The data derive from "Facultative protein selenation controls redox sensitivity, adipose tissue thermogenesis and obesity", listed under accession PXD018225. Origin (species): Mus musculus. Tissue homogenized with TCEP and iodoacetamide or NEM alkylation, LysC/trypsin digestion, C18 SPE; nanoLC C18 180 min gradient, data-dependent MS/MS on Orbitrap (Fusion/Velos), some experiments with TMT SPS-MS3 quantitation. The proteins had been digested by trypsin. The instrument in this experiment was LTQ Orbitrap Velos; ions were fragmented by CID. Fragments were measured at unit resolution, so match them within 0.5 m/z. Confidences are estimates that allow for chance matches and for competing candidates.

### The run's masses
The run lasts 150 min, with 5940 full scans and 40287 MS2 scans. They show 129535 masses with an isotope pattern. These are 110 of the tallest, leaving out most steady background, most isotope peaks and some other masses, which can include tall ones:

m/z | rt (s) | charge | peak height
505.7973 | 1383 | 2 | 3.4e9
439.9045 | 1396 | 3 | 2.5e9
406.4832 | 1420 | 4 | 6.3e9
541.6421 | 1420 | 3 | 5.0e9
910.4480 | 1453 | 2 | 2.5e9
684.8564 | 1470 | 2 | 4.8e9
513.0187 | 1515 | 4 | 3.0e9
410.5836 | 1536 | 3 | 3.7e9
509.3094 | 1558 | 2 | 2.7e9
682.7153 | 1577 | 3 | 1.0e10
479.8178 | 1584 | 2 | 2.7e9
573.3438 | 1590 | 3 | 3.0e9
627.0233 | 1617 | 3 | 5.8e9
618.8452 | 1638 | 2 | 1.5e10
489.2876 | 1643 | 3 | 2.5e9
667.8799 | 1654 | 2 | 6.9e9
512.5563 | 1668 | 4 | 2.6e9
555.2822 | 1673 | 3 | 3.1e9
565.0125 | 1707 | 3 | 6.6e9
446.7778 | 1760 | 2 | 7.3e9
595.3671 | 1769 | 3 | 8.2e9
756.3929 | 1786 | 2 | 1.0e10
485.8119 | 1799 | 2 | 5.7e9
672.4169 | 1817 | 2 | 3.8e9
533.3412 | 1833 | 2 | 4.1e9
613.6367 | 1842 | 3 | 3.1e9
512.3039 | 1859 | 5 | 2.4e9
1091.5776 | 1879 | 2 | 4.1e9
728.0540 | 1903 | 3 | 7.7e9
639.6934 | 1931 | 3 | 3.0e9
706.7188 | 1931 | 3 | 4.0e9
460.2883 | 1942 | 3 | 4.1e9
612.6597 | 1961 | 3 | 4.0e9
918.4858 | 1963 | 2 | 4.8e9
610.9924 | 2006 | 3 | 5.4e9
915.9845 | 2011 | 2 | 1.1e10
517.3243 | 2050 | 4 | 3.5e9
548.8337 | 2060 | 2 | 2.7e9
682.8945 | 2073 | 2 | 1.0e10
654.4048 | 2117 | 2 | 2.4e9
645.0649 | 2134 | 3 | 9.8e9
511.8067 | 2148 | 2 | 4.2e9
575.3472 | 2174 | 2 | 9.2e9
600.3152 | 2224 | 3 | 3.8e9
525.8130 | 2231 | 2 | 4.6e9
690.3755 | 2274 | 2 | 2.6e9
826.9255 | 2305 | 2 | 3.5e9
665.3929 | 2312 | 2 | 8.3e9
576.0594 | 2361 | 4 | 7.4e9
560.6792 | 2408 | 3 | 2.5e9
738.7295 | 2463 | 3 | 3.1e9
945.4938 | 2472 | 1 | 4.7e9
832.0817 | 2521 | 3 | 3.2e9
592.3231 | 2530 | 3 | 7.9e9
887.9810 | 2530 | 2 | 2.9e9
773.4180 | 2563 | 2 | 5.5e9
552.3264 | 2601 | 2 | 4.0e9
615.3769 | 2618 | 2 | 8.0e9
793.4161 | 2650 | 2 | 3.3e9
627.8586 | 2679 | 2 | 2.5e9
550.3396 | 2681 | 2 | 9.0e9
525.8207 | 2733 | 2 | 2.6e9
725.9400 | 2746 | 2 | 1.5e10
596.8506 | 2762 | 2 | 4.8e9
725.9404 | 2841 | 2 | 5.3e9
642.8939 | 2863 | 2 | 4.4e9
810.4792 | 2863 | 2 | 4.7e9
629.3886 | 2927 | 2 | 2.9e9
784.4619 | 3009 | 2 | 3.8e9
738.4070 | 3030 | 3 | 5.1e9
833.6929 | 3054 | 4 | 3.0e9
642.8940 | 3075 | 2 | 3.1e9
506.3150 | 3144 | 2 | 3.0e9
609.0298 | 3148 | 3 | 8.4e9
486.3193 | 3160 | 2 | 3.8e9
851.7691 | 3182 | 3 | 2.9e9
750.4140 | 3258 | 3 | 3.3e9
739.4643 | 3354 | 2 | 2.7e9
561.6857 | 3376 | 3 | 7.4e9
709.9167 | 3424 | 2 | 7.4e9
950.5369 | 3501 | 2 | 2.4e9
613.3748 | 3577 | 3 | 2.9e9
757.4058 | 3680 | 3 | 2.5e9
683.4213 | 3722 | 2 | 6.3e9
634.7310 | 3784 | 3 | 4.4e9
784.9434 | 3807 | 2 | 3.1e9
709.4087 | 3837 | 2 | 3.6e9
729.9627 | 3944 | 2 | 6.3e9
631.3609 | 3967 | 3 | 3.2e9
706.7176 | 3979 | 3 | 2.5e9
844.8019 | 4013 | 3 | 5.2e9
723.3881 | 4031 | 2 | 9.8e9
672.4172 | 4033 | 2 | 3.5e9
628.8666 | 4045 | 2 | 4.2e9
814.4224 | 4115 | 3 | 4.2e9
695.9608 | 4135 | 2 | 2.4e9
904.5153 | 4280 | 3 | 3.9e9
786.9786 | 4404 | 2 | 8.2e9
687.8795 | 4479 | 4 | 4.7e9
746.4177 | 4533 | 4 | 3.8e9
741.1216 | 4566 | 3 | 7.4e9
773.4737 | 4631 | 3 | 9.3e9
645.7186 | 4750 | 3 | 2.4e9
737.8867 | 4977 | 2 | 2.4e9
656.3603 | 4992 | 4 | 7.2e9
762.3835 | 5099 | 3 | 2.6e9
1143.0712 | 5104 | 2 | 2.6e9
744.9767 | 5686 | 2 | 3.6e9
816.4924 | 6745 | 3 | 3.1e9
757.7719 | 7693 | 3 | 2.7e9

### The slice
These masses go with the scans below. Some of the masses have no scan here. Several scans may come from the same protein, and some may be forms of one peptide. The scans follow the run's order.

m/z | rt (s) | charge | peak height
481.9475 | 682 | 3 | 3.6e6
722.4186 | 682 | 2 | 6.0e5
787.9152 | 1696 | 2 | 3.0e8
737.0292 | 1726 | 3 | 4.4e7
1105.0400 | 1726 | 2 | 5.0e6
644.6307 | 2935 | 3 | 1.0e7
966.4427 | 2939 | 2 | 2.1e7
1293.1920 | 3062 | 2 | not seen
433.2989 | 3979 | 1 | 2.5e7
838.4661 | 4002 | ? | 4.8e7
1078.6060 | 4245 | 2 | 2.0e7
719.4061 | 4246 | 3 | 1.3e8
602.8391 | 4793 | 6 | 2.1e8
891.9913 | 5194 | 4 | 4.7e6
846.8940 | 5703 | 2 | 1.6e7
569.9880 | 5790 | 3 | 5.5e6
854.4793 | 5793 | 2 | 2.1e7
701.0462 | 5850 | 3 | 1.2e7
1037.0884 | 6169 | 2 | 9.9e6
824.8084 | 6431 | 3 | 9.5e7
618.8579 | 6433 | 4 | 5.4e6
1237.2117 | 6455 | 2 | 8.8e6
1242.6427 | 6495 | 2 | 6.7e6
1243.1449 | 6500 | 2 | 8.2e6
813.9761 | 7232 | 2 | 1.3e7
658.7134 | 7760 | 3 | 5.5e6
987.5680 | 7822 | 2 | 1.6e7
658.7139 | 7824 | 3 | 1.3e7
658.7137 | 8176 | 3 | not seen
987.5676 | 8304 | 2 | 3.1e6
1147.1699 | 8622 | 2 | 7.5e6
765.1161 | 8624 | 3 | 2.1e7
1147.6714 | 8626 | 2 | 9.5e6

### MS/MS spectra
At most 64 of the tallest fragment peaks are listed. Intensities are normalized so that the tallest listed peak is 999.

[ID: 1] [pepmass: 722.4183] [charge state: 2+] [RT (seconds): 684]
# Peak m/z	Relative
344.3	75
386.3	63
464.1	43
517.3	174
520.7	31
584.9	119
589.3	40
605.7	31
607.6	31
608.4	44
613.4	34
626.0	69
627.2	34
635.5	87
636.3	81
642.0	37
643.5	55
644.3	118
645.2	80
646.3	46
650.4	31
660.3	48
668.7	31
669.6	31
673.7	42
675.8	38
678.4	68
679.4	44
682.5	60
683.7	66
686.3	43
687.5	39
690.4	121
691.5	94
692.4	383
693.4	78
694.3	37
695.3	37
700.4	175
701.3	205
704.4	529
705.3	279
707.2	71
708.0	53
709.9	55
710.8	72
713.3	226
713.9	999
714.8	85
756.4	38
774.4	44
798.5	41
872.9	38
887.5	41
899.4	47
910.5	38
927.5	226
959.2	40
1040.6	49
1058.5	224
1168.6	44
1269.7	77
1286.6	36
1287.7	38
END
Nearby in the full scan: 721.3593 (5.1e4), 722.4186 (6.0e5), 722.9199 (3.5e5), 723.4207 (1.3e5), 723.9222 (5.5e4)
Fragment matches: [(517.3, "y_4"), (774.4, "y_6"), (887.5, "y_7"), (1058.5, "y_9"), (798.5, "b_5"), (927.5, "b_6"), (1168.6, "b_8"), (584.9, "b_8^2"), (1269.7, "b_9"), (635.5, "b_9^2"), (756.4, "y_6-18"), (910.5, "b_6-17"), (713.3, "parent-18^2")]
Top candidate: [TMT6plex]-RGNIQEIQTR
Estimated probability: 99%

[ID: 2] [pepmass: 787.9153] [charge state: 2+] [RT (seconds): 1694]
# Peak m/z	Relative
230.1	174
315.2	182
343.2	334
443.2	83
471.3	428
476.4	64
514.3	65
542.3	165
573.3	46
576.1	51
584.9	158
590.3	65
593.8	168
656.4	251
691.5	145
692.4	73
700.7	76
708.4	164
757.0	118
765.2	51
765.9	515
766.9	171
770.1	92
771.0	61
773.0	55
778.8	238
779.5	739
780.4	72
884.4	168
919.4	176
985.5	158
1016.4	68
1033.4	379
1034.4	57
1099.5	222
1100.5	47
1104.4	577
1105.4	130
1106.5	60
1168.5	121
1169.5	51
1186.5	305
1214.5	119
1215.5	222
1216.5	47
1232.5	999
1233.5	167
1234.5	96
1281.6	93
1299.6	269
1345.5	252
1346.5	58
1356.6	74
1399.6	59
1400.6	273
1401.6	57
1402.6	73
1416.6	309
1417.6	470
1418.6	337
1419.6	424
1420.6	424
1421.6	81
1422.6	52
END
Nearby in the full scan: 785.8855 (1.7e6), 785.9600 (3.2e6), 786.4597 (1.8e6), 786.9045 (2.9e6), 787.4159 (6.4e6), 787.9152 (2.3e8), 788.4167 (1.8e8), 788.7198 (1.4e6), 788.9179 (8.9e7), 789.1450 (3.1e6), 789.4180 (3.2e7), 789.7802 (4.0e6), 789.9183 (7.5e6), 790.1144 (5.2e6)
Fragment matches: [(476.4, "y_4"), (590.3, "y_5"), (691.5, "y_6"), (919.4, "y_7"), (1033.4, "y_8"), (1104.4, "y_9"), (1232.5, "y_10"), (343.2, "b_1"), (471.3, "b_2"), (542.3, "b_3"), (656.4, "b_4"), (884.4, "b_5"), (985.5, "b_6"), (1099.5, "b_7"), (1186.5, "b_8"), (1299.6, "b_9"), (1400.6, "b_10"), (573.3, "y_5-17"), (1016.4, "y_8-17"), (1214.5, "y_10-18"), (1215.5, "y_10-17"), (1168.5, "b_8-18"), (1281.6, "b_9-18"), (315.2, "a_1"), (443.2, "a_2"), (514.3, "a_3"), (778.8, "parent-18^2"), (692.4, "y_6 13C"), (1034.4, "y_8 13C"), (1100.5, "b_7 13C"), (1105.4, "y_9 13C"), (1216.5, "y_10-17 13C"), (1233.5, "y_10 13C"), (1401.6, "b_10 13C")]
Top candidate: [TMT6plex]-LQANC[Nethylmaleimide]TNSITR
Estimated probability: 99%

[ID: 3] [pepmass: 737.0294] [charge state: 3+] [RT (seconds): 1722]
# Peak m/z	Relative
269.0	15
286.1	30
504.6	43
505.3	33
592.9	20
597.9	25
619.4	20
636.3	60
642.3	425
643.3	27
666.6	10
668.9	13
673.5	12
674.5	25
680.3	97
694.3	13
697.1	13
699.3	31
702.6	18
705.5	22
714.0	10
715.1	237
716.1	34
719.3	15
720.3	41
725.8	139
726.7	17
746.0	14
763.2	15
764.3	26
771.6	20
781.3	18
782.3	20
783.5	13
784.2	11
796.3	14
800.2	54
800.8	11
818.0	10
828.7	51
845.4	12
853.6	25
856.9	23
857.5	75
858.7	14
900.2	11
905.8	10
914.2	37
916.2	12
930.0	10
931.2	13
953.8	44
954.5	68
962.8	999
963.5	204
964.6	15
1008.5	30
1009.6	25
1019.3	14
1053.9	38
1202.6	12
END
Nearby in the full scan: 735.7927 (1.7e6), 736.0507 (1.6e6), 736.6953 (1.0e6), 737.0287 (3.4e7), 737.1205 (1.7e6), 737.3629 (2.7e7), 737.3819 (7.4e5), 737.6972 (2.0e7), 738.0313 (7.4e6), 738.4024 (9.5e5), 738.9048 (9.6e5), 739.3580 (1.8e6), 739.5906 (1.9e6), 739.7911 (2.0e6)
Fragment matches: [(619.4, "y_3"), (782.3, "y_4"), (1008.5, "y_6"), (597.9, "y_7^2"), (715.1, "y_9^2"), (800.2, "y_11^2"), (828.7, "y_12^2"), (856.9, "y_13^2"), (914.2, "y_14^2"), (962.8, "y_15^2"), (642.3, "y_15^3"), (680.3, "y_16^3"), (699.3, "y_17^3"), (286.1, "b_3"), (853.6, "b_16^2"), (705.5, "b_14-18^2")]
Top candidate: NGNPNGGGLPHWPEYDQK[TMT6plex]
Estimated probability: 99%

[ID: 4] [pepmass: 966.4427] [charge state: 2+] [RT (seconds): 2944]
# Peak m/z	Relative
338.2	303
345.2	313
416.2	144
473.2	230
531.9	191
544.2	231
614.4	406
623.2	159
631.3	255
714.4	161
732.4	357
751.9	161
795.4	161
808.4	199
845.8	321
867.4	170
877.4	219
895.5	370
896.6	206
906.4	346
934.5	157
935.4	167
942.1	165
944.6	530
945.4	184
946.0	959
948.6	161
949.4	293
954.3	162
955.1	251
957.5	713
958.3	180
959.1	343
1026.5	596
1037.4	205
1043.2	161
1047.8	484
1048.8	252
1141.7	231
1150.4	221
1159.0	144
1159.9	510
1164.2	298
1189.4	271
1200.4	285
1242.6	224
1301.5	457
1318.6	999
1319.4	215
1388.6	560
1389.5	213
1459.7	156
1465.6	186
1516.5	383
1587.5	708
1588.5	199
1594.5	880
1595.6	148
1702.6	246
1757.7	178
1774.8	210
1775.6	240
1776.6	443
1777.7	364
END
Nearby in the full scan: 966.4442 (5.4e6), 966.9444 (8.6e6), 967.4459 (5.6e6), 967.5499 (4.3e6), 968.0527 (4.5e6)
Fragment matches: [(338.2, "y_2"), (614.4, "y_4"), (906.4, "y_6"), (1037.4, "y_7"), (1200.4, "y_8"), (1301.5, "y_9"), (1388.6, "y_10"), (1459.7, "y_11"), (1516.5, "y_12"), (1587.5, "y_13"), (345.2, "b_1"), (416.2, "b_2"), (473.2, "b_3"), (544.2, "b_4"), (631.3, "b_5"), (732.4, "b_6"), (895.5, "b_7"), (1026.5, "b_8"), (1189.4, "b_9"), (1318.6, "b_10"), (1465.6, "b_11"), (1594.5, "b_12"), (1757.7, "b_13"), (714.4, "b_6-18"), (877.4, "b_7-18"), (867.4, "a_7"), (957.5, "parent-18^2"), (896.6, "b_7 13C"), (1319.4, "b_10 13C"), (1389.5, "y_10 13C"), (1588.5, "y_13 13C"), (1595.6, "b_12 13C")]
Top candidate: [TMT6plex]-DAGASTYMYEFEYR
Estimated probability: 99%

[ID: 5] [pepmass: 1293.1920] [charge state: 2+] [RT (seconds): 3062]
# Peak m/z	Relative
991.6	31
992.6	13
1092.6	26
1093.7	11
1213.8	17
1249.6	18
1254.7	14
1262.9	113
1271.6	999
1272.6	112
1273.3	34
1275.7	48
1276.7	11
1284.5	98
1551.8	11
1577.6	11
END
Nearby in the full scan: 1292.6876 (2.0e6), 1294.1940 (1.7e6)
Fragment matches: nothing assigned
Top candidate: unassigned

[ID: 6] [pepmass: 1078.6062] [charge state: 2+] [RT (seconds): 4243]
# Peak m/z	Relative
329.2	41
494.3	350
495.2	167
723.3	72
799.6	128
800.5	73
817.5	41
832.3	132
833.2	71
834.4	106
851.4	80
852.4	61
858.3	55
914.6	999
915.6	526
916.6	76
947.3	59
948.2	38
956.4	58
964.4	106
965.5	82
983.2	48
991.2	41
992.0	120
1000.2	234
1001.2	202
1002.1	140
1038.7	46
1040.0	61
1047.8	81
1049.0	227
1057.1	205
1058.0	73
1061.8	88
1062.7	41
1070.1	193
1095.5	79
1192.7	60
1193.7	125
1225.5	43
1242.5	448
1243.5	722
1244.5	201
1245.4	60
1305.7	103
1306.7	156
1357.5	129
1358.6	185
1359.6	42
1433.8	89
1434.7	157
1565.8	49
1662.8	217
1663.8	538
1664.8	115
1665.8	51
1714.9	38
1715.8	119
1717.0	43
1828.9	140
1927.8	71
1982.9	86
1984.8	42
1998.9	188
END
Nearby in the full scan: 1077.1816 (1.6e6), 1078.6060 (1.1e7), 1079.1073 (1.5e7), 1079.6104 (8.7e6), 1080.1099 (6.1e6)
Fragment matches: [(494.3, "y_4"), (723.3, "y_7"), (851.4, "y_8"), (964.4, "y_9"), (1095.5, "y_10"), (1242.5, "y_11"), (1357.5, "y_12"), (1714.9, "y_13"), (329.2, "b_1"), (799.6, "b_3"), (914.6, "b_4"), (1061.8, "b_5"), (1192.7, "b_6"), (1305.7, "b_7"), (1433.8, "b_8"), (1662.8, "b_11"), (992.0, "b_14^2"), (834.4, "y_8-17"), (947.3, "y_9-17"), (1225.5, "y_11-17"), (800.5, "b_3 13C"), (915.6, "b_4 13C"), (948.2, "y_9-17 13C"), (965.5, "y_9 13C"), (1062.7, "b_5 13C")]
Top candidate: [TMT6plex]-VIK[TMT6plex]DFMIQGGDFTAR
Estimated probability: 99%

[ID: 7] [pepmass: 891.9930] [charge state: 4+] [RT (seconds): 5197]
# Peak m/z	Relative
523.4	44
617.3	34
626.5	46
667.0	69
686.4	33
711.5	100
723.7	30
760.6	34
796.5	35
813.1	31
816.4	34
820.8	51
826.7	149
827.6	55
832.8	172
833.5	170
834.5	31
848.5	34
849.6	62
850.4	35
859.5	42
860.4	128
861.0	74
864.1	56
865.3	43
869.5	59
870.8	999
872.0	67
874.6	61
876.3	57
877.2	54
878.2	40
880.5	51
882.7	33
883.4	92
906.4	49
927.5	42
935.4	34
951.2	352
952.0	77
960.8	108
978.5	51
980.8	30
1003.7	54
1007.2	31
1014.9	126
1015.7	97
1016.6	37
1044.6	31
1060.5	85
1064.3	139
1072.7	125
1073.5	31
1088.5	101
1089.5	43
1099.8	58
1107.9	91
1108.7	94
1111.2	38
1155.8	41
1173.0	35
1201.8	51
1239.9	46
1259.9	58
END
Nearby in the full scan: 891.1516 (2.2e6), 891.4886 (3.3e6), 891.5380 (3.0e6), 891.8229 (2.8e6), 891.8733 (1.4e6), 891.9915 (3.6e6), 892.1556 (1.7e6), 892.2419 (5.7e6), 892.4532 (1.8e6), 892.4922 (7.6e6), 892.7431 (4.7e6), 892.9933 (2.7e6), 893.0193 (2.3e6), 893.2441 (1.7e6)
Fragment matches: [(523.4, "y_2"), (686.4, "y_3"), (849.6, "y_4"), (1088.5, "y_7"), (951.2, "y_13^2"), (1072.7, "y_15^2"), (1107.9, "y_16^2"), (978.5, "b_7"), (711.5, "b_11^2"), (832.8, "b_13^2"), (1060.5, "b_18^2"), (826.7, "b_19^3"), (850.4, "y_4 13C"), (1089.5, "y_7 13C")]
Top candidate: [TMT6plex]-NHPAVVMWSVANEPSSALK[TMT6plex]PAAYYFK[TMT6plex]
Estimated probability: 99%

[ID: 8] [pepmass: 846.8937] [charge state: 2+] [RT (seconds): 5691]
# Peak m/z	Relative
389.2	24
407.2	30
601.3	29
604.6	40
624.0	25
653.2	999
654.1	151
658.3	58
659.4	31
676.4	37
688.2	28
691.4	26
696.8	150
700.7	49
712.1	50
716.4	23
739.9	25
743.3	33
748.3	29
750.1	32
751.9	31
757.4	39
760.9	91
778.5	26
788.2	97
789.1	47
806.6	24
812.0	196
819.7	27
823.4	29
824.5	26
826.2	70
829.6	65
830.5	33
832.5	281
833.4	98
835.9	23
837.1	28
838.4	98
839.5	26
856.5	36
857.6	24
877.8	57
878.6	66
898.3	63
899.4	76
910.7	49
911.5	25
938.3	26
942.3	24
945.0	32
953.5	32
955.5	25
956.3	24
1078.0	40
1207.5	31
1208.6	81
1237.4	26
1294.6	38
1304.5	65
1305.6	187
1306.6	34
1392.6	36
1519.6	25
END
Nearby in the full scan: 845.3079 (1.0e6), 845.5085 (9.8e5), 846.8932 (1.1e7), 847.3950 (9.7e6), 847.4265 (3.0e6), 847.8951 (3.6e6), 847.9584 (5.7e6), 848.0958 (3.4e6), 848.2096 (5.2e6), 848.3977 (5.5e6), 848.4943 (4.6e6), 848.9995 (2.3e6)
Fragment matches: [(688.2, "y_5"), (898.3, "y_7"), (1207.5, "y_10"), (1304.5, "y_11"), (653.2, "y_11^2"), (696.8, "y_12^2"), (389.2, "b_3")]
Top candidate: [Acetyl]-MQSPPPDPLGDC[Nethylmaleimide]LR
Estimated probability: 90%

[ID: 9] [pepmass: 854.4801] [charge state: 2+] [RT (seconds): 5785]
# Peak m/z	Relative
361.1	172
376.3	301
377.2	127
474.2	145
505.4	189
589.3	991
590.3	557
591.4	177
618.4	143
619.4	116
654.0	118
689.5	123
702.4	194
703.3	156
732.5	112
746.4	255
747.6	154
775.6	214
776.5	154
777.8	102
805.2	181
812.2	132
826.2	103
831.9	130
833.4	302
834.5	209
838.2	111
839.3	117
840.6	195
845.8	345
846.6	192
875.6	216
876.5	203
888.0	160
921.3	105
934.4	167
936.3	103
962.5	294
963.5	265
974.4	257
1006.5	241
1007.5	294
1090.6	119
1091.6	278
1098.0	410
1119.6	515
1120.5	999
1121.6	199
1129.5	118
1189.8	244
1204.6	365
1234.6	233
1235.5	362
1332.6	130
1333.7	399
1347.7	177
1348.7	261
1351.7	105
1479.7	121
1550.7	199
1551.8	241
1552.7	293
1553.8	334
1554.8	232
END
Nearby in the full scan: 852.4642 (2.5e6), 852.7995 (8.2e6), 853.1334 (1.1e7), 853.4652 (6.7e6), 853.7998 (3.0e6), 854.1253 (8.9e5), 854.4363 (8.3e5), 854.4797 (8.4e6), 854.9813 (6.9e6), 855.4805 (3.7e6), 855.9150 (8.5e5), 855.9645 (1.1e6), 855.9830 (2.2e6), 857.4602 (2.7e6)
Fragment matches: [(376.3, "y_1"), (505.4, "y_2"), (618.4, "y_3"), (746.4, "y_4"), (875.6, "y_5"), (1006.5, "y_6"), (1119.6, "y_7"), (1234.6, "y_8"), (1347.7, "y_9"), (361.1, "b_1"), (474.2, "b_2"), (589.3, "b_3"), (702.4, "b_4"), (833.4, "b_5"), (962.5, "b_6"), (1090.6, "b_7"), (1332.6, "b_9"), (845.8, "parent-18^2"), (747.6, "y_4 13C"), (834.5, "b_5 13C")]
Top candidate: [TMT6plex]-MIDLMEQLEK[TMT6plex]
Estimated probability: 99%

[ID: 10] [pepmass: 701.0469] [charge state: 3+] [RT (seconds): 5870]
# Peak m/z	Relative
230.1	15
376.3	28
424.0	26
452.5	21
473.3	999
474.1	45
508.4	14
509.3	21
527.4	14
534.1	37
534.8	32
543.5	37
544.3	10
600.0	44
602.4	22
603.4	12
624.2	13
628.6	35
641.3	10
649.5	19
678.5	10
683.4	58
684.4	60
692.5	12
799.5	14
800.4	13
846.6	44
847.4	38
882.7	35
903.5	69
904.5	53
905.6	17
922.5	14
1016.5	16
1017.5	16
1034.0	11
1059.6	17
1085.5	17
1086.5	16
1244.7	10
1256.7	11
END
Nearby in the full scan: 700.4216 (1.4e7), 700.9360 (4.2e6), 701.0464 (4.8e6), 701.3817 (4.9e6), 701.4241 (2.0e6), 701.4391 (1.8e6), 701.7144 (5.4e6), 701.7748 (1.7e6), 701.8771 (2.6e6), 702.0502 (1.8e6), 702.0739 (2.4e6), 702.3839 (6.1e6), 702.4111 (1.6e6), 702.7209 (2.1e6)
Fragment matches: [(846.6, "y_7"), (424.0, "y_7^2"), (903.5, "y_8"), (452.5, "y_8^2"), (600.0, "b_8^2"), (628.6, "b_9^2"), (882.7, "b_14^2")]
Top candidate: [TMT6plex]-EYGLETYLGPLQVAYR
Estimated probability: 90%

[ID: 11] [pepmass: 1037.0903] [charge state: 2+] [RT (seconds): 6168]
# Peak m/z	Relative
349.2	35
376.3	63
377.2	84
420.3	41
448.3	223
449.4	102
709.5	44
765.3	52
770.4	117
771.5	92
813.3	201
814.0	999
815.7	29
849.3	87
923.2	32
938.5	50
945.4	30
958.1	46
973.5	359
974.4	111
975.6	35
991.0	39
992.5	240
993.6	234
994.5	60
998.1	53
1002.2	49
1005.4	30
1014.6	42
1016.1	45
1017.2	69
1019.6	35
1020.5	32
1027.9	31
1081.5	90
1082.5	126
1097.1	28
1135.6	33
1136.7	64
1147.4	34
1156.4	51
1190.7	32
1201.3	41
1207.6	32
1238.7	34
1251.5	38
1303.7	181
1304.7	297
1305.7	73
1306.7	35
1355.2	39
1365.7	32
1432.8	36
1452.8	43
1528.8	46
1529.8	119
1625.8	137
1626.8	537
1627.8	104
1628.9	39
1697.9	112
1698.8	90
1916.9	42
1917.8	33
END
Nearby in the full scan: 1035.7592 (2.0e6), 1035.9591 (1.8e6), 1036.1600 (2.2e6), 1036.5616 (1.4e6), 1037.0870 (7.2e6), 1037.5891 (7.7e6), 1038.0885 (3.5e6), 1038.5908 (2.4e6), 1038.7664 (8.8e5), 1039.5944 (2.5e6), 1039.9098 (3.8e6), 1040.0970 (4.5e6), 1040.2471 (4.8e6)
Fragment matches: [(376.3, "y_1"), (709.5, "y_4"), (992.5, "y_6"), (1135.6, "y_7"), (1303.7, "y_9"), (1528.8, "y_11"), (1625.8, "y_12"), (813.3, "y_12^2"), (377.2, "b_1"), (448.3, "b_2"), (770.4, "b_5"), (938.5, "b_7"), (1081.5, "b_8"), (1697.9, "b_13"), (349.2, "a_1"), (420.3, "a_2"), (849.3, "y_13^2 or b_6-18"), (1698.8, "b_13 13C")]
Top candidate: [TMT6plex]-FAPPQPAE[Methyl]PWSFVK[TMT6plex]
Estimated probability: 90%

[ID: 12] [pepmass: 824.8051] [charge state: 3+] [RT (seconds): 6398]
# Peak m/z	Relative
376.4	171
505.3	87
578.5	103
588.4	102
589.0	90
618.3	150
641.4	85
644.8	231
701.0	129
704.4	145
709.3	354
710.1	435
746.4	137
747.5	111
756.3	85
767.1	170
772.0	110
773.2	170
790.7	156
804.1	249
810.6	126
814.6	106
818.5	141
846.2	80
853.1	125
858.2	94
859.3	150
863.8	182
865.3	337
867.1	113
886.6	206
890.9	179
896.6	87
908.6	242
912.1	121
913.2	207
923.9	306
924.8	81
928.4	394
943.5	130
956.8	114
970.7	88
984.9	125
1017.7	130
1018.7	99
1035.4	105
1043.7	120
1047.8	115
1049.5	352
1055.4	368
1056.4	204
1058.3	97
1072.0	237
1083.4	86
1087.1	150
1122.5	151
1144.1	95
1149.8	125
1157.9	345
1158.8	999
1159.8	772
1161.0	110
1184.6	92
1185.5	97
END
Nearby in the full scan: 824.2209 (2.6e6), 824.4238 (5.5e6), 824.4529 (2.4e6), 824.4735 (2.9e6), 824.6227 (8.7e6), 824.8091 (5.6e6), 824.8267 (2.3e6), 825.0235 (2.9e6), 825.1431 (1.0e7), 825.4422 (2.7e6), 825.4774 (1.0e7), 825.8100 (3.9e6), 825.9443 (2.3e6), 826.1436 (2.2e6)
Fragment matches: [(376.4, "y_1"), (505.3, "y_2"), (618.3, "y_3"), (818.5, "y_5"), (709.3, "y_8^2"), (767.1, "y_9^2"), (859.3, "y_11^2"), (908.6, "y_12^2"), (756.3, "b_4"), (1055.4, "b_7"), (1184.6, "b_8"), (863.8, "b_11^2"), (928.4, "b_12^2"), (984.9, "b_13^2"), (1049.5, "b_14^2"), (1056.4, "b_7 13C")]
Top candidate: [TMT6plex]-AC[Nethylmaleimide]QVALDEIK[TMT6plex]AELEK[TMT6plex]
Estimated probability: 99%

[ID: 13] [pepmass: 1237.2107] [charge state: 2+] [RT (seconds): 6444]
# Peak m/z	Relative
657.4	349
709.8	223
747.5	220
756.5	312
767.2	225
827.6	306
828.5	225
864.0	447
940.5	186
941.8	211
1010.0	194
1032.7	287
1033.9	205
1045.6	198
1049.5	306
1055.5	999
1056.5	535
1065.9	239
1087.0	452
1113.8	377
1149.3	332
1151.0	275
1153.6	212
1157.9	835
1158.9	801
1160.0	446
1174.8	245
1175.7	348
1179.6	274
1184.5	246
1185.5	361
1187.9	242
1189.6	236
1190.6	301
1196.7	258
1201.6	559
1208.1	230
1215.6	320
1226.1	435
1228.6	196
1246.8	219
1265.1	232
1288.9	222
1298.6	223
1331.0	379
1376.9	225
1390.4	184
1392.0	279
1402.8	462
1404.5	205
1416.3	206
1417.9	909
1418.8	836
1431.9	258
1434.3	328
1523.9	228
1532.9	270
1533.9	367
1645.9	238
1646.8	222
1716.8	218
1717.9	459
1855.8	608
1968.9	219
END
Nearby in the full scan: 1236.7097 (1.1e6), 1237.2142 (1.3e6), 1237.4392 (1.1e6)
Fragment matches: [(747.5, "y_4"), (1175.7, "y_6"), (1288.9, "y_7"), (1417.9, "y_8"), (709.8, "y_8^2"), (1532.9, "y_9"), (767.2, "y_9^2"), (1645.9, "y_10"), (1716.8, "y_11"), (1087.0, "y_14^2"), (657.4, "b_3"), (756.5, "b_4"), (827.6, "b_5"), (940.5, "b_6"), (1055.5, "b_7"), (1184.5, "b_8"), (1056.5, "b_7 13C"), (1418.8, "y_8 13C"), (1646.8, "y_10 13C")]
Top candidate: [TMT6plex]-AC[Nethylmaleimide]QVALDEIK[TMT6plex]AELEK[TMT6plex] selected as M+1
Estimated probability: 99%

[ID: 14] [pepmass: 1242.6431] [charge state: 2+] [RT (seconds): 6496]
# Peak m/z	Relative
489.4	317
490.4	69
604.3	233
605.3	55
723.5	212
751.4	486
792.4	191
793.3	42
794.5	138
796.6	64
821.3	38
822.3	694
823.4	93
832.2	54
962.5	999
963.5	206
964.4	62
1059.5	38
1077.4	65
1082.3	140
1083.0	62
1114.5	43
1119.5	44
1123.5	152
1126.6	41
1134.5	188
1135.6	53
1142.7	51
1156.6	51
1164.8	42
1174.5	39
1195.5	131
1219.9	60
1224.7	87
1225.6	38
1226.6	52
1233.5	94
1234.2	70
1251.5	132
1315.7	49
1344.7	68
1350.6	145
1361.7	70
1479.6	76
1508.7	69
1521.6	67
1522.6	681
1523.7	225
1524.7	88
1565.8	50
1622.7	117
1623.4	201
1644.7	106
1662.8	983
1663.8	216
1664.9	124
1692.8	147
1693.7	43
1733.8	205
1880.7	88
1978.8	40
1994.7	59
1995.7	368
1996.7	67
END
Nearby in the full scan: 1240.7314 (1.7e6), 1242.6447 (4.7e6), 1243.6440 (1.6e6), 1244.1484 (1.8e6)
Fragment matches: [(489.4, "y_2"), (792.4, "y_5"), (962.5, "y_7"), (1134.5, "y_9"), (1361.7, "y_11"), (1508.7, "y_12"), (1565.8, "y_13"), (1662.8, "y_14"), (1733.8, "y_15"), (751.4, "b_4"), (822.3, "b_5"), (1123.5, "b_8"), (1251.5, "b_9"), (1350.6, "b_10"), (1522.6, "b_12"), (1692.8, "b_14"), (1880.7, "b_16"), (1995.7, "b_17"), (1059.5, "y_8-18"), (1344.7, "y_11-17"), (1644.7, "y_14-18"), (1978.8, "b_17-17"), (794.5, "a_5"), (604.3, "y_3 or b_3"), (490.4, "y_2 13C"), (793.3, "y_5 13C"), (823.4, "b_5 13C"), (963.5, "y_7 13C"), (1135.6, "y_9 13C"), (1523.7, "b_12 13C"), (1663.8, "y_14 13C"), (1693.7, "b_14 13C"), (1996.7, "b_17 13C")]
Top candidate: [TMT6plex]-MENFAPGFQVGDGIGMDLK[TMT6plex]
Estimated probability: 99%

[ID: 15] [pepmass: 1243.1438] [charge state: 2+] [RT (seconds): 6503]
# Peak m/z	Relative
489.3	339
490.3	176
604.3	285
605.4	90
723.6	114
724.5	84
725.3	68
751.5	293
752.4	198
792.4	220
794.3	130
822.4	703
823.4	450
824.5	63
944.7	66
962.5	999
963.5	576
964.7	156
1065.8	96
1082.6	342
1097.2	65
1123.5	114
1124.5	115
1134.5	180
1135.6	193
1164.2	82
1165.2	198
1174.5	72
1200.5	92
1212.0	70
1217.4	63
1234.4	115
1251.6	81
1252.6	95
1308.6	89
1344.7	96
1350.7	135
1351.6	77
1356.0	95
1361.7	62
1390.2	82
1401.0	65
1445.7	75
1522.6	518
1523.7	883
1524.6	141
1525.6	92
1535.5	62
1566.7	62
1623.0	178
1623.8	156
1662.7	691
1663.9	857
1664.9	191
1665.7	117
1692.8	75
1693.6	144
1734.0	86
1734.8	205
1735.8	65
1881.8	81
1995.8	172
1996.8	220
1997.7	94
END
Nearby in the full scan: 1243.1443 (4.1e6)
Fragment matches: [(489.3, "y_2"), (792.4, "y_5"), (962.5, "y_7"), (1134.5, "y_9"), (1361.7, "y_11"), (1662.7, "y_14"), (1734.0, "y_15"), (751.5, "b_4"), (822.4, "b_5"), (1123.5, "b_8"), (1251.6, "b_9"), (1350.7, "b_10"), (1522.6, "b_12"), (1692.8, "b_14"), (1995.8, "b_17"), (1344.7, "y_11-17"), (794.3, "a_5"), (604.3, "b_3 or y_3"), (823.4, "b_5 13C"), (963.5, "y_7 13C"), (1351.6, "b_10 13C"), (1663.9, "y_14 13C"), (1996.8, "b_17 13C")]
Top candidate: [TMT6plex]-MENFAPGFQVGDGIGMDLK[TMT6plex] selected as M+1
Estimated probability: 95%

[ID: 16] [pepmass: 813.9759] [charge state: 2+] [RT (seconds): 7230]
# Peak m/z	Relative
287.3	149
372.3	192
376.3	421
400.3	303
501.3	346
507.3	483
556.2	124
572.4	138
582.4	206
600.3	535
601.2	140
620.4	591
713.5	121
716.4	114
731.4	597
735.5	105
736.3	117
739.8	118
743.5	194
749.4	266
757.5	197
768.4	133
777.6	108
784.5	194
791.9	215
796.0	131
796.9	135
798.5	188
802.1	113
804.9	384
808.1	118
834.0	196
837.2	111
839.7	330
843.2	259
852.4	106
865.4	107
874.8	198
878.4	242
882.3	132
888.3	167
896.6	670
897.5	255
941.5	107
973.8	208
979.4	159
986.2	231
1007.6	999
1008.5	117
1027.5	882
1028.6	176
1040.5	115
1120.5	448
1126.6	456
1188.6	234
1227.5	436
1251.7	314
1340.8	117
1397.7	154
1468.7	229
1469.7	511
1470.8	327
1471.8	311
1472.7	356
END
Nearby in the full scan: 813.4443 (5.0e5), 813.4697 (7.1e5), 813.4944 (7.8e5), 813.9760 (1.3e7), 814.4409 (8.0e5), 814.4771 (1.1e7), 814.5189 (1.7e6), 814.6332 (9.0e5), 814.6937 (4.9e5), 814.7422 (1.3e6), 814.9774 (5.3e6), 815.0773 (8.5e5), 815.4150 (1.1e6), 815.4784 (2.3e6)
Fragment matches: [(376.3, "y_1"), (507.3, "y_2"), (620.4, "y_3"), (749.4, "y_4"), (896.6, "y_5"), (1027.5, "y_6"), (1126.6, "y_7"), (1227.5, "y_8"), (1340.8, "y_9"), (287.3, "b_1"), (400.3, "b_2"), (501.3, "b_3"), (600.3, "b_4"), (731.4, "b_5"), (878.4, "b_6"), (1007.6, "b_7"), (1120.5, "b_8"), (1251.7, "b_9"), (582.4, "b_4-18"), (372.3, "a_2"), (572.4, "a_4"), (804.9, "parent-18^2"), (601.2, "b_4 13C"), (897.5, "y_5 13C"), (1008.5, "b_7 13C"), (1028.6, "y_6 13C")]
Top candidate: [TMT6plex]-GLTVMFEIMK[TMT6plex]
Estimated probability: 99%

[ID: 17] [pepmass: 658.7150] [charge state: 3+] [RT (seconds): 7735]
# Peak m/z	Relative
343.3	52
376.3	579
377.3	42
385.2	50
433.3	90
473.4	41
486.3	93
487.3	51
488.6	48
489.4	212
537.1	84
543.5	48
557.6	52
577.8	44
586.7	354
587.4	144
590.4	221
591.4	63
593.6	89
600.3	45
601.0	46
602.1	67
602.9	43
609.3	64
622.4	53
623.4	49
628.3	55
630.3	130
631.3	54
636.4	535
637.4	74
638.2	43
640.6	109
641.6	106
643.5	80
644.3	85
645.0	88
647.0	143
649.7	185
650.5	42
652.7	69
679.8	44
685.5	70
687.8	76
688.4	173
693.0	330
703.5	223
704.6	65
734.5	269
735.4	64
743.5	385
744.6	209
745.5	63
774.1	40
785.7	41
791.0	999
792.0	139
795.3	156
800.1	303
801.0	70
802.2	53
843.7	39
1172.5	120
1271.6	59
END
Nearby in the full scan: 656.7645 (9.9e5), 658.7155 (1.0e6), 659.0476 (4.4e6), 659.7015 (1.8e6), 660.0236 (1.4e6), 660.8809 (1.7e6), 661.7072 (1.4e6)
Fragment matches: [(376.3, "y_1"), (489.4, "y_2"), (590.4, "y_3"), (703.5, "y_4"), (644.3, "b_4"), (1172.5, "b_8"), (586.7, "b_8^2"), (1271.6, "b_9"), (636.4, "b_9^2"), (693.0, "b_10^2"), (743.5, "b_11^2"), (800.1, "b_12^2"), (685.5, "y_4-18"), (577.8, "b_8-18^2"), (734.5, "b_11-18^2"), (791.0, "b_12-18^2"), (377.3, "y_1 13C"), (591.4, "y_3 13C"), (704.6, "y_4 13C")]
Top candidate: [TMT6plex]-GLLMDC[Nethylmaleimide]NAVLTLK[TMT6plex]
Estimated probability: 99%

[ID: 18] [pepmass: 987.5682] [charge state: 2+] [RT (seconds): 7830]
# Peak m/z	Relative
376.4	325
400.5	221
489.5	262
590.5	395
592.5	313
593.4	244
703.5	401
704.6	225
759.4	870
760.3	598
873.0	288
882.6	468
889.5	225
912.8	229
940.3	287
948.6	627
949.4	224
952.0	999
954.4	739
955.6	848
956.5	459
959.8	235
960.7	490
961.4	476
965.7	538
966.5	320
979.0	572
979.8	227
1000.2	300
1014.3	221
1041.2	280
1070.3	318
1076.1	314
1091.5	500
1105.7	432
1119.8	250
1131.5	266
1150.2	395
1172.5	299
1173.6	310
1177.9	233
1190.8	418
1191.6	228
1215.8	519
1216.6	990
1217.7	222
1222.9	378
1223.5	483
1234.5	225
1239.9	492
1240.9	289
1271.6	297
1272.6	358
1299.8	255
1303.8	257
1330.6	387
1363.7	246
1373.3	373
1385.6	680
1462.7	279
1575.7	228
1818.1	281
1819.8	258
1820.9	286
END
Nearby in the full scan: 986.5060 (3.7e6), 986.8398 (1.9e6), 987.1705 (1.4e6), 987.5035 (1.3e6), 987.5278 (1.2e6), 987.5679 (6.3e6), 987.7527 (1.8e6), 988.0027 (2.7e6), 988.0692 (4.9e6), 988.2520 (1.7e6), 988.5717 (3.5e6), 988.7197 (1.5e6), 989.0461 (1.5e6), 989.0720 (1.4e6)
The same neutral mass as scan 17, at another charge, but 2 min later. Shared peaks include scan 17's b_8, b_9, y_1, y_2, y_3 and y_4.
Fragment matches: [(376.4, "y_1"), (489.5, "y_2"), (590.5, "y_3"), (703.5, "y_4"), (1215.8, "y_8"), (1330.6, "y_9"), (400.5, "b_2"), (759.4, "b_5"), (1172.5, "b_8"), (1271.6, "b_9"), (704.6, "y_4 13C")]
Top candidate: [TMT6plex]-GLLMDC[Nethylmaleimide]NAVLTLK[TMT6plex]
Estimated probability: 90%

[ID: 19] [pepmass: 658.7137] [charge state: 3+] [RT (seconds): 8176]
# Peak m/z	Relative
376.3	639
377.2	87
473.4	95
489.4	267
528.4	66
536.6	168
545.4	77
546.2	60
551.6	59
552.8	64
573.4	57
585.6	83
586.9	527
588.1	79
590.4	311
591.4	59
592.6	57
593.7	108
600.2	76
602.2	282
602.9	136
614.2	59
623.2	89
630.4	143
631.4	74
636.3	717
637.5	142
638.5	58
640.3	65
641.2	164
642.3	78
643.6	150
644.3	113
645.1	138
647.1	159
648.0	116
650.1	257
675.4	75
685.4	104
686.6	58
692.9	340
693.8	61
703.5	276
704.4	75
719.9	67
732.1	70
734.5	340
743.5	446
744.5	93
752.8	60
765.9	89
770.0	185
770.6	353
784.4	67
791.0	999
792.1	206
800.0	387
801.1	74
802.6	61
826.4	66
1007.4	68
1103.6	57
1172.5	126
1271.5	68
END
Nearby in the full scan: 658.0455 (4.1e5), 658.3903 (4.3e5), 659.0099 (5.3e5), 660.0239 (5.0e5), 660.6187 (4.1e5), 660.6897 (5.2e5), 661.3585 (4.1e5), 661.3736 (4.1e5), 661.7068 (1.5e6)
Same neutral mass as scan 18, in a different charge state, but 6 min later. Recurring here: scan 18's b_8, b_9, y_1, y_2, y_3 and y_4.
Fragment matches: [(376.3, "y_1"), (489.4, "y_2"), (590.4, "y_3"), (703.5, "y_4"), (802.6, "y_5"), (1172.5, "b_8"), (586.9, "b_8^2"), (1271.5, "b_9"), (636.3, "b_9^2"), (692.9, "b_10^2"), (743.5, "b_11^2"), (800.0, "b_12^2"), (573.4, "y_3-17"), (685.4, "y_4-18"), (734.5, "b_11-18^2"), (791.0, "b_12-18^2"), (377.2, "y_1 13C"), (591.4, "y_3 13C"), (686.6, "y_4-18 13C"), (704.4, "y_4 13C")]
Top candidate: [TMT6plex]-GLLMDC[Nethylmaleimide]NAVLTLK[TMT6plex]
Estimated probability: 99%

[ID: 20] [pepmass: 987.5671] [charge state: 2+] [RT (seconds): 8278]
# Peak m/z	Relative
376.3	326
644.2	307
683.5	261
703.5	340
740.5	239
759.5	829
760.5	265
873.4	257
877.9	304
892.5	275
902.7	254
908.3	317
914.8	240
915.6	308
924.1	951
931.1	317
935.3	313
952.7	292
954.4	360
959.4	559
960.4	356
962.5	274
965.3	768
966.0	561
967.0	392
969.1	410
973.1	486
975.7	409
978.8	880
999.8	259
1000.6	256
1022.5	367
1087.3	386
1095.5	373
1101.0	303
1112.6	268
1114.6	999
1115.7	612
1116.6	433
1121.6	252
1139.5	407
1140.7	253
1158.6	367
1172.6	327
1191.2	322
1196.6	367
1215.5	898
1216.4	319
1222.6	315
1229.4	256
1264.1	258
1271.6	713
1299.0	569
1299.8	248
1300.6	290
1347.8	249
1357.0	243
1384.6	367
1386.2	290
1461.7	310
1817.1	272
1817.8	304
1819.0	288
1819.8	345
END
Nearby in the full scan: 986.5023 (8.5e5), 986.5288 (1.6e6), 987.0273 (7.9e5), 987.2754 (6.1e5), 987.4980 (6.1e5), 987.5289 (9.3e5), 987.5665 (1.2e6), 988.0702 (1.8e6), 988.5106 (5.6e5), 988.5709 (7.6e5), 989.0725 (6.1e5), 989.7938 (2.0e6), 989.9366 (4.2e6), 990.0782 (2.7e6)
Same neutral mass as scan 19, at another charge, but 2 min later. Shared peaks include that scan's b_8, b_9, y_1 and y_4.
Fragment matches: [(376.3, "y_1"), (703.5, "y_4"), (873.4, "y_6"), (1215.5, "y_8"), (1461.7, "y_10"), (644.2, "b_4"), (759.5, "b_5"), (1172.6, "b_8"), (1271.6, "b_9"), (1384.6, "b_10"), (978.8, "parent-18^2"), (760.5, "b_5 13C"), (1216.4, "y_8 13C")]
Top candidate: [TMT6plex]-GLLMDC[Nethylmaleimide]NAVLTLK[TMT6plex]
Estimated probability: 99%

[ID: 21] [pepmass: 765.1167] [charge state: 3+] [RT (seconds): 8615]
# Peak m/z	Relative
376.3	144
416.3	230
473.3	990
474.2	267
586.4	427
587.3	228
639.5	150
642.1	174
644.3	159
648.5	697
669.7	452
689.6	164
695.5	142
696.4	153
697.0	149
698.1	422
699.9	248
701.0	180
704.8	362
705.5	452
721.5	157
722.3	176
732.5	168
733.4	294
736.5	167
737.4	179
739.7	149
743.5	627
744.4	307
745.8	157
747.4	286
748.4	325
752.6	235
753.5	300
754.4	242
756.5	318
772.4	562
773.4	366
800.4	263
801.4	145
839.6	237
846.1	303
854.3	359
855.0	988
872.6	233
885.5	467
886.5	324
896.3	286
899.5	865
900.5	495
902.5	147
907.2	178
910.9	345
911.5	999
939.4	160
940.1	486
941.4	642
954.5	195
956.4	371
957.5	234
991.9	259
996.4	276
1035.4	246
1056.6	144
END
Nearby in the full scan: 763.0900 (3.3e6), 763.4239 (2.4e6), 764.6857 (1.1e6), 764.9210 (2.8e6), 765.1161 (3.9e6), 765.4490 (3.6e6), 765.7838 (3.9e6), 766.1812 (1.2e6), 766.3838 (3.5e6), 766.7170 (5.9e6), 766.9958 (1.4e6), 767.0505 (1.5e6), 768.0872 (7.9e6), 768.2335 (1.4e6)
Fragment matches: [(473.3, "y_4"), (586.4, "y_5"), (772.4, "y_6"), (885.5, "y_7"), (669.7, "y_12^2"), (698.1, "y_13^2"), (747.4, "y_14^2"), (644.3, "b_4"), (743.5, "b_5"), (800.4, "b_6"), (899.5, "b_7"), (956.4, "b_8"), (648.5, "b_12^2"), (704.8, "b_13^2"), (854.3, "b_15^2"), (911.5, "b_16^2"), (639.5, "b_12-18^2"), (752.6, "b_14-18^2"), (416.3, "y_3 or a_2"), (474.2, "y_4 13C"), (744.4, "b_5 13C"), (773.4, "y_6 13C"), (801.4, "b_6 13C"), (886.5, "y_7 13C"), (900.5, "b_7 13C"), (957.5, "b_8 13C")]
Top candidate: [TMT6plex]-VDSLVGVGPANGLLWIGLQR
Estimated probability: 99%

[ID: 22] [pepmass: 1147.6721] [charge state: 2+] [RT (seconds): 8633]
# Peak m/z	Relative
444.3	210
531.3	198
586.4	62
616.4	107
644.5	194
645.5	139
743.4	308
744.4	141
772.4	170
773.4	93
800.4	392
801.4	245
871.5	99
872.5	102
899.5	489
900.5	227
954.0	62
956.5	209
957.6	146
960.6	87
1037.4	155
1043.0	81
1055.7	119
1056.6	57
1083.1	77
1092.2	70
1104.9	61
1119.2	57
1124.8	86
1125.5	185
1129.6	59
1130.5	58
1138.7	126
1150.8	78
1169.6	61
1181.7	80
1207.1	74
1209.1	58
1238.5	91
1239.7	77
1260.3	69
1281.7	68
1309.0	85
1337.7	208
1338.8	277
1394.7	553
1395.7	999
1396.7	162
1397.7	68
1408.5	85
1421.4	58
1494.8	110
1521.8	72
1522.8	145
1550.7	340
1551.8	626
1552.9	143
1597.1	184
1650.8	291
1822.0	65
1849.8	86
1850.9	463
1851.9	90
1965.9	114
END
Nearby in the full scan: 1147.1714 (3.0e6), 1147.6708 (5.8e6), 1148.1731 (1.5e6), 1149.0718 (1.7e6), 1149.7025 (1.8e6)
Compared with scan 21, this peptide measures about 1.00 Da heavier. Recurring here: that scan's b_4, b_5, b_6, b_7, b_8, y_5 and y_6.
Fragment matches: [(586.4, "y_5"), (772.4, "y_6"), (1055.7, "y_9"), (1338.8, "y_12"), (1395.7, "y_13"), (1494.8, "y_14"), (1551.8, "y_15"), (1650.8, "y_16"), (1850.9, "y_18"), (444.3, "b_2"), (531.3, "b_3"), (644.5, "b_4"), (743.4, "b_5"), (800.4, "b_6"), (899.5, "b_7"), (956.5, "b_8"), (1239.7, "b_11"), (1522.8, "b_14"), (1822.0, "b_16"), (616.4, "a_4"), (871.5, "a_7"), (1138.7, "parent-18^2"), (744.4, "b_5 13C"), (773.4, "y_6 13C"), (801.4, "b_6 13C"), (900.5, "b_7 13C"), (957.6, "b_8 13C"), (1056.6, "y_9 13C"), (1396.7, "y_13 13C"), (1552.9, "y_15 13C"), (1851.9, "y_18 13C")]
Top candidate: [TMT6plex]-VDSLVGVGPAN[Deamidated]GLLWIGLQR
Estimated probability: 70%
Not ruled out: [TMT6plex]-VDSLVGVGPANGLLWIGLQR selected as M+1 (confidence 20%)
The 1 Da shift has two readings: isotope or deamidation.

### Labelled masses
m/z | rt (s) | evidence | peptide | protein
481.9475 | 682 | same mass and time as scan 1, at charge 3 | [TMT6plex]-RGNIQEIQTR | Gfm2
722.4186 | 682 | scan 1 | [TMT6plex]-RGNIQEIQTR | Gfm2
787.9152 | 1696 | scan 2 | [TMT6plex]-LQANC[Nethylmaleimide]TNSITR | Tmem120a
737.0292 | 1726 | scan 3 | NGNPNGGGLPHWPEYDQK[TMT6plex] | Ces1d
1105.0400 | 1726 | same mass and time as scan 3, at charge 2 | NGNPNGGGLPHWPEYDQK[TMT6plex] | Ces1d
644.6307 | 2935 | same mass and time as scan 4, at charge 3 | [TMT6plex]-DAGASTYMYEFEYR | Ces1d
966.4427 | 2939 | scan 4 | [TMT6plex]-DAGASTYMYEFEYR | Ces1d
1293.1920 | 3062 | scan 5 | unassigned | -
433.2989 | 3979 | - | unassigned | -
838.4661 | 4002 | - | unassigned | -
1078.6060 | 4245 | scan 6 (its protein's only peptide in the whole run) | [TMT6plex]-VIK[TMT6plex]DFMIQGGDFTAR | Ppic (rests on one peptide)
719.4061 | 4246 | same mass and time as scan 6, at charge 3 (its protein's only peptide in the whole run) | [TMT6plex]-VIK[TMT6plex]DFMIQGGDFTAR | Ppic (rests on one peptide)
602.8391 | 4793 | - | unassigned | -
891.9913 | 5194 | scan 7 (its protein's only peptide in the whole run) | [TMT6plex]-NHPAVVMWSVANEPSSALK[TMT6plex]PAAYYFK[TMT6plex] | Gusb (rests on one peptide)
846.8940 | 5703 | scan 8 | [Acetyl]-MQSPPPDPLGDC[Nethylmaleimide]LR | Tmem120a
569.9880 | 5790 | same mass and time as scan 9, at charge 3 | [TMT6plex]-MIDLMEQLEK[TMT6plex] | Myo5a
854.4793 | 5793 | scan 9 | [TMT6plex]-MIDLMEQLEK[TMT6plex] | Myo5a
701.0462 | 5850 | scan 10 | [TMT6plex]-EYGLETYLGPLQVAYR | Gfm2
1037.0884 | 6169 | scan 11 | [TMT6plex]-FAPPQPAE[Methyl]PWSFVK[TMT6plex] | Ces1d (or a close relative)
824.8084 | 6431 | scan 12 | [TMT6plex]-AC[Nethylmaleimide]QVALDEIK[TMT6plex]AELEK[TMT6plex] | Arfgef2
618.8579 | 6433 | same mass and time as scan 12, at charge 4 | [TMT6plex]-AC[Nethylmaleimide]QVALDEIK[TMT6plex]AELEK[TMT6plex] | Arfgef2
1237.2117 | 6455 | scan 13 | [TMT6plex]-AC[Nethylmaleimide]QVALDEIK[TMT6plex]AELEK[TMT6plex] selected as M+1 | Arfgef2
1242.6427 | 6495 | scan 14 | [TMT6plex]-MENFAPGFQVGDGIGMDLK[TMT6plex] | Riok3
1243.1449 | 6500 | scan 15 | [TMT6plex]-MENFAPGFQVGDGIGMDLK[TMT6plex] selected as M+1 | Riok3
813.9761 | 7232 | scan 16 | [TMT6plex]-GLTVMFEIMK[TMT6plex] | Arfgef2 (or a close relative)
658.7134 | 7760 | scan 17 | [TMT6plex]-GLLMDC[Nethylmaleimide]NAVLTLK[TMT6plex] | Elmod2
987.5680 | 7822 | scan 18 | [TMT6plex]-GLLMDC[Nethylmaleimide]NAVLTLK[TMT6plex] | Elmod2
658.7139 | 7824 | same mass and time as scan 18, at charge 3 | [TMT6plex]-GLLMDC[Nethylmaleimide]NAVLTLK[TMT6plex] | Elmod2
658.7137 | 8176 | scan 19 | [TMT6plex]-GLLMDC[Nethylmaleimide]NAVLTLK[TMT6plex] | Elmod2
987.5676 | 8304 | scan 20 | [TMT6plex]-GLLMDC[Nethylmaleimide]NAVLTLK[TMT6plex] | Elmod2
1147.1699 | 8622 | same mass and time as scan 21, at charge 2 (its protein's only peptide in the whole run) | [TMT6plex]-VDSLVGVGPANGLLWIGLQR | Cd248 (rests on one peptide)
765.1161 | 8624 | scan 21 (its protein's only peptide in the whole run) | [TMT6plex]-VDSLVGVGPANGLLWIGLQR | Cd248 (rests on one peptide)
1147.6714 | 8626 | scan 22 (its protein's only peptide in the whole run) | [TMT6plex]-VDSLVGVGPAN[Deamidated]GLLWIGLQR (uncertain) | Cd248 (rests on one peptide)

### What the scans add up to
- Scans 1 and 10: 2 peptides of Ribosome-releasing factor 2, mitochondrial (Gfm2, Q8R2Q4). These scans cover residues 549-564 and 709-718 of its 779 residues.
- Scans 2 and 8: 2 peptides of Transmembrane protein 120A (Tmem120a, Q8C1E7). These scans cover residues 1-14 and 43-53 of its 343 residues.
- Scans 3, 4 and 11: 3 peptides of Carboxylesterase 1D (Ces1d, Q8VCT4). These scans cover residues 65-78, 437-450 and 504-521 of its 565 residues. 1 of the peptides could also come from a close relative.
- Scans 12, 13 and 16: 2 peptides of Brefeldin A-inhibited guanine nucleotide-exchange protein 2 (Arfgef2, A2A5R2). These scans cover residues 35-49 and 1358-1367 of its 1792 residues. 1 of the peptides could also come from a close relative.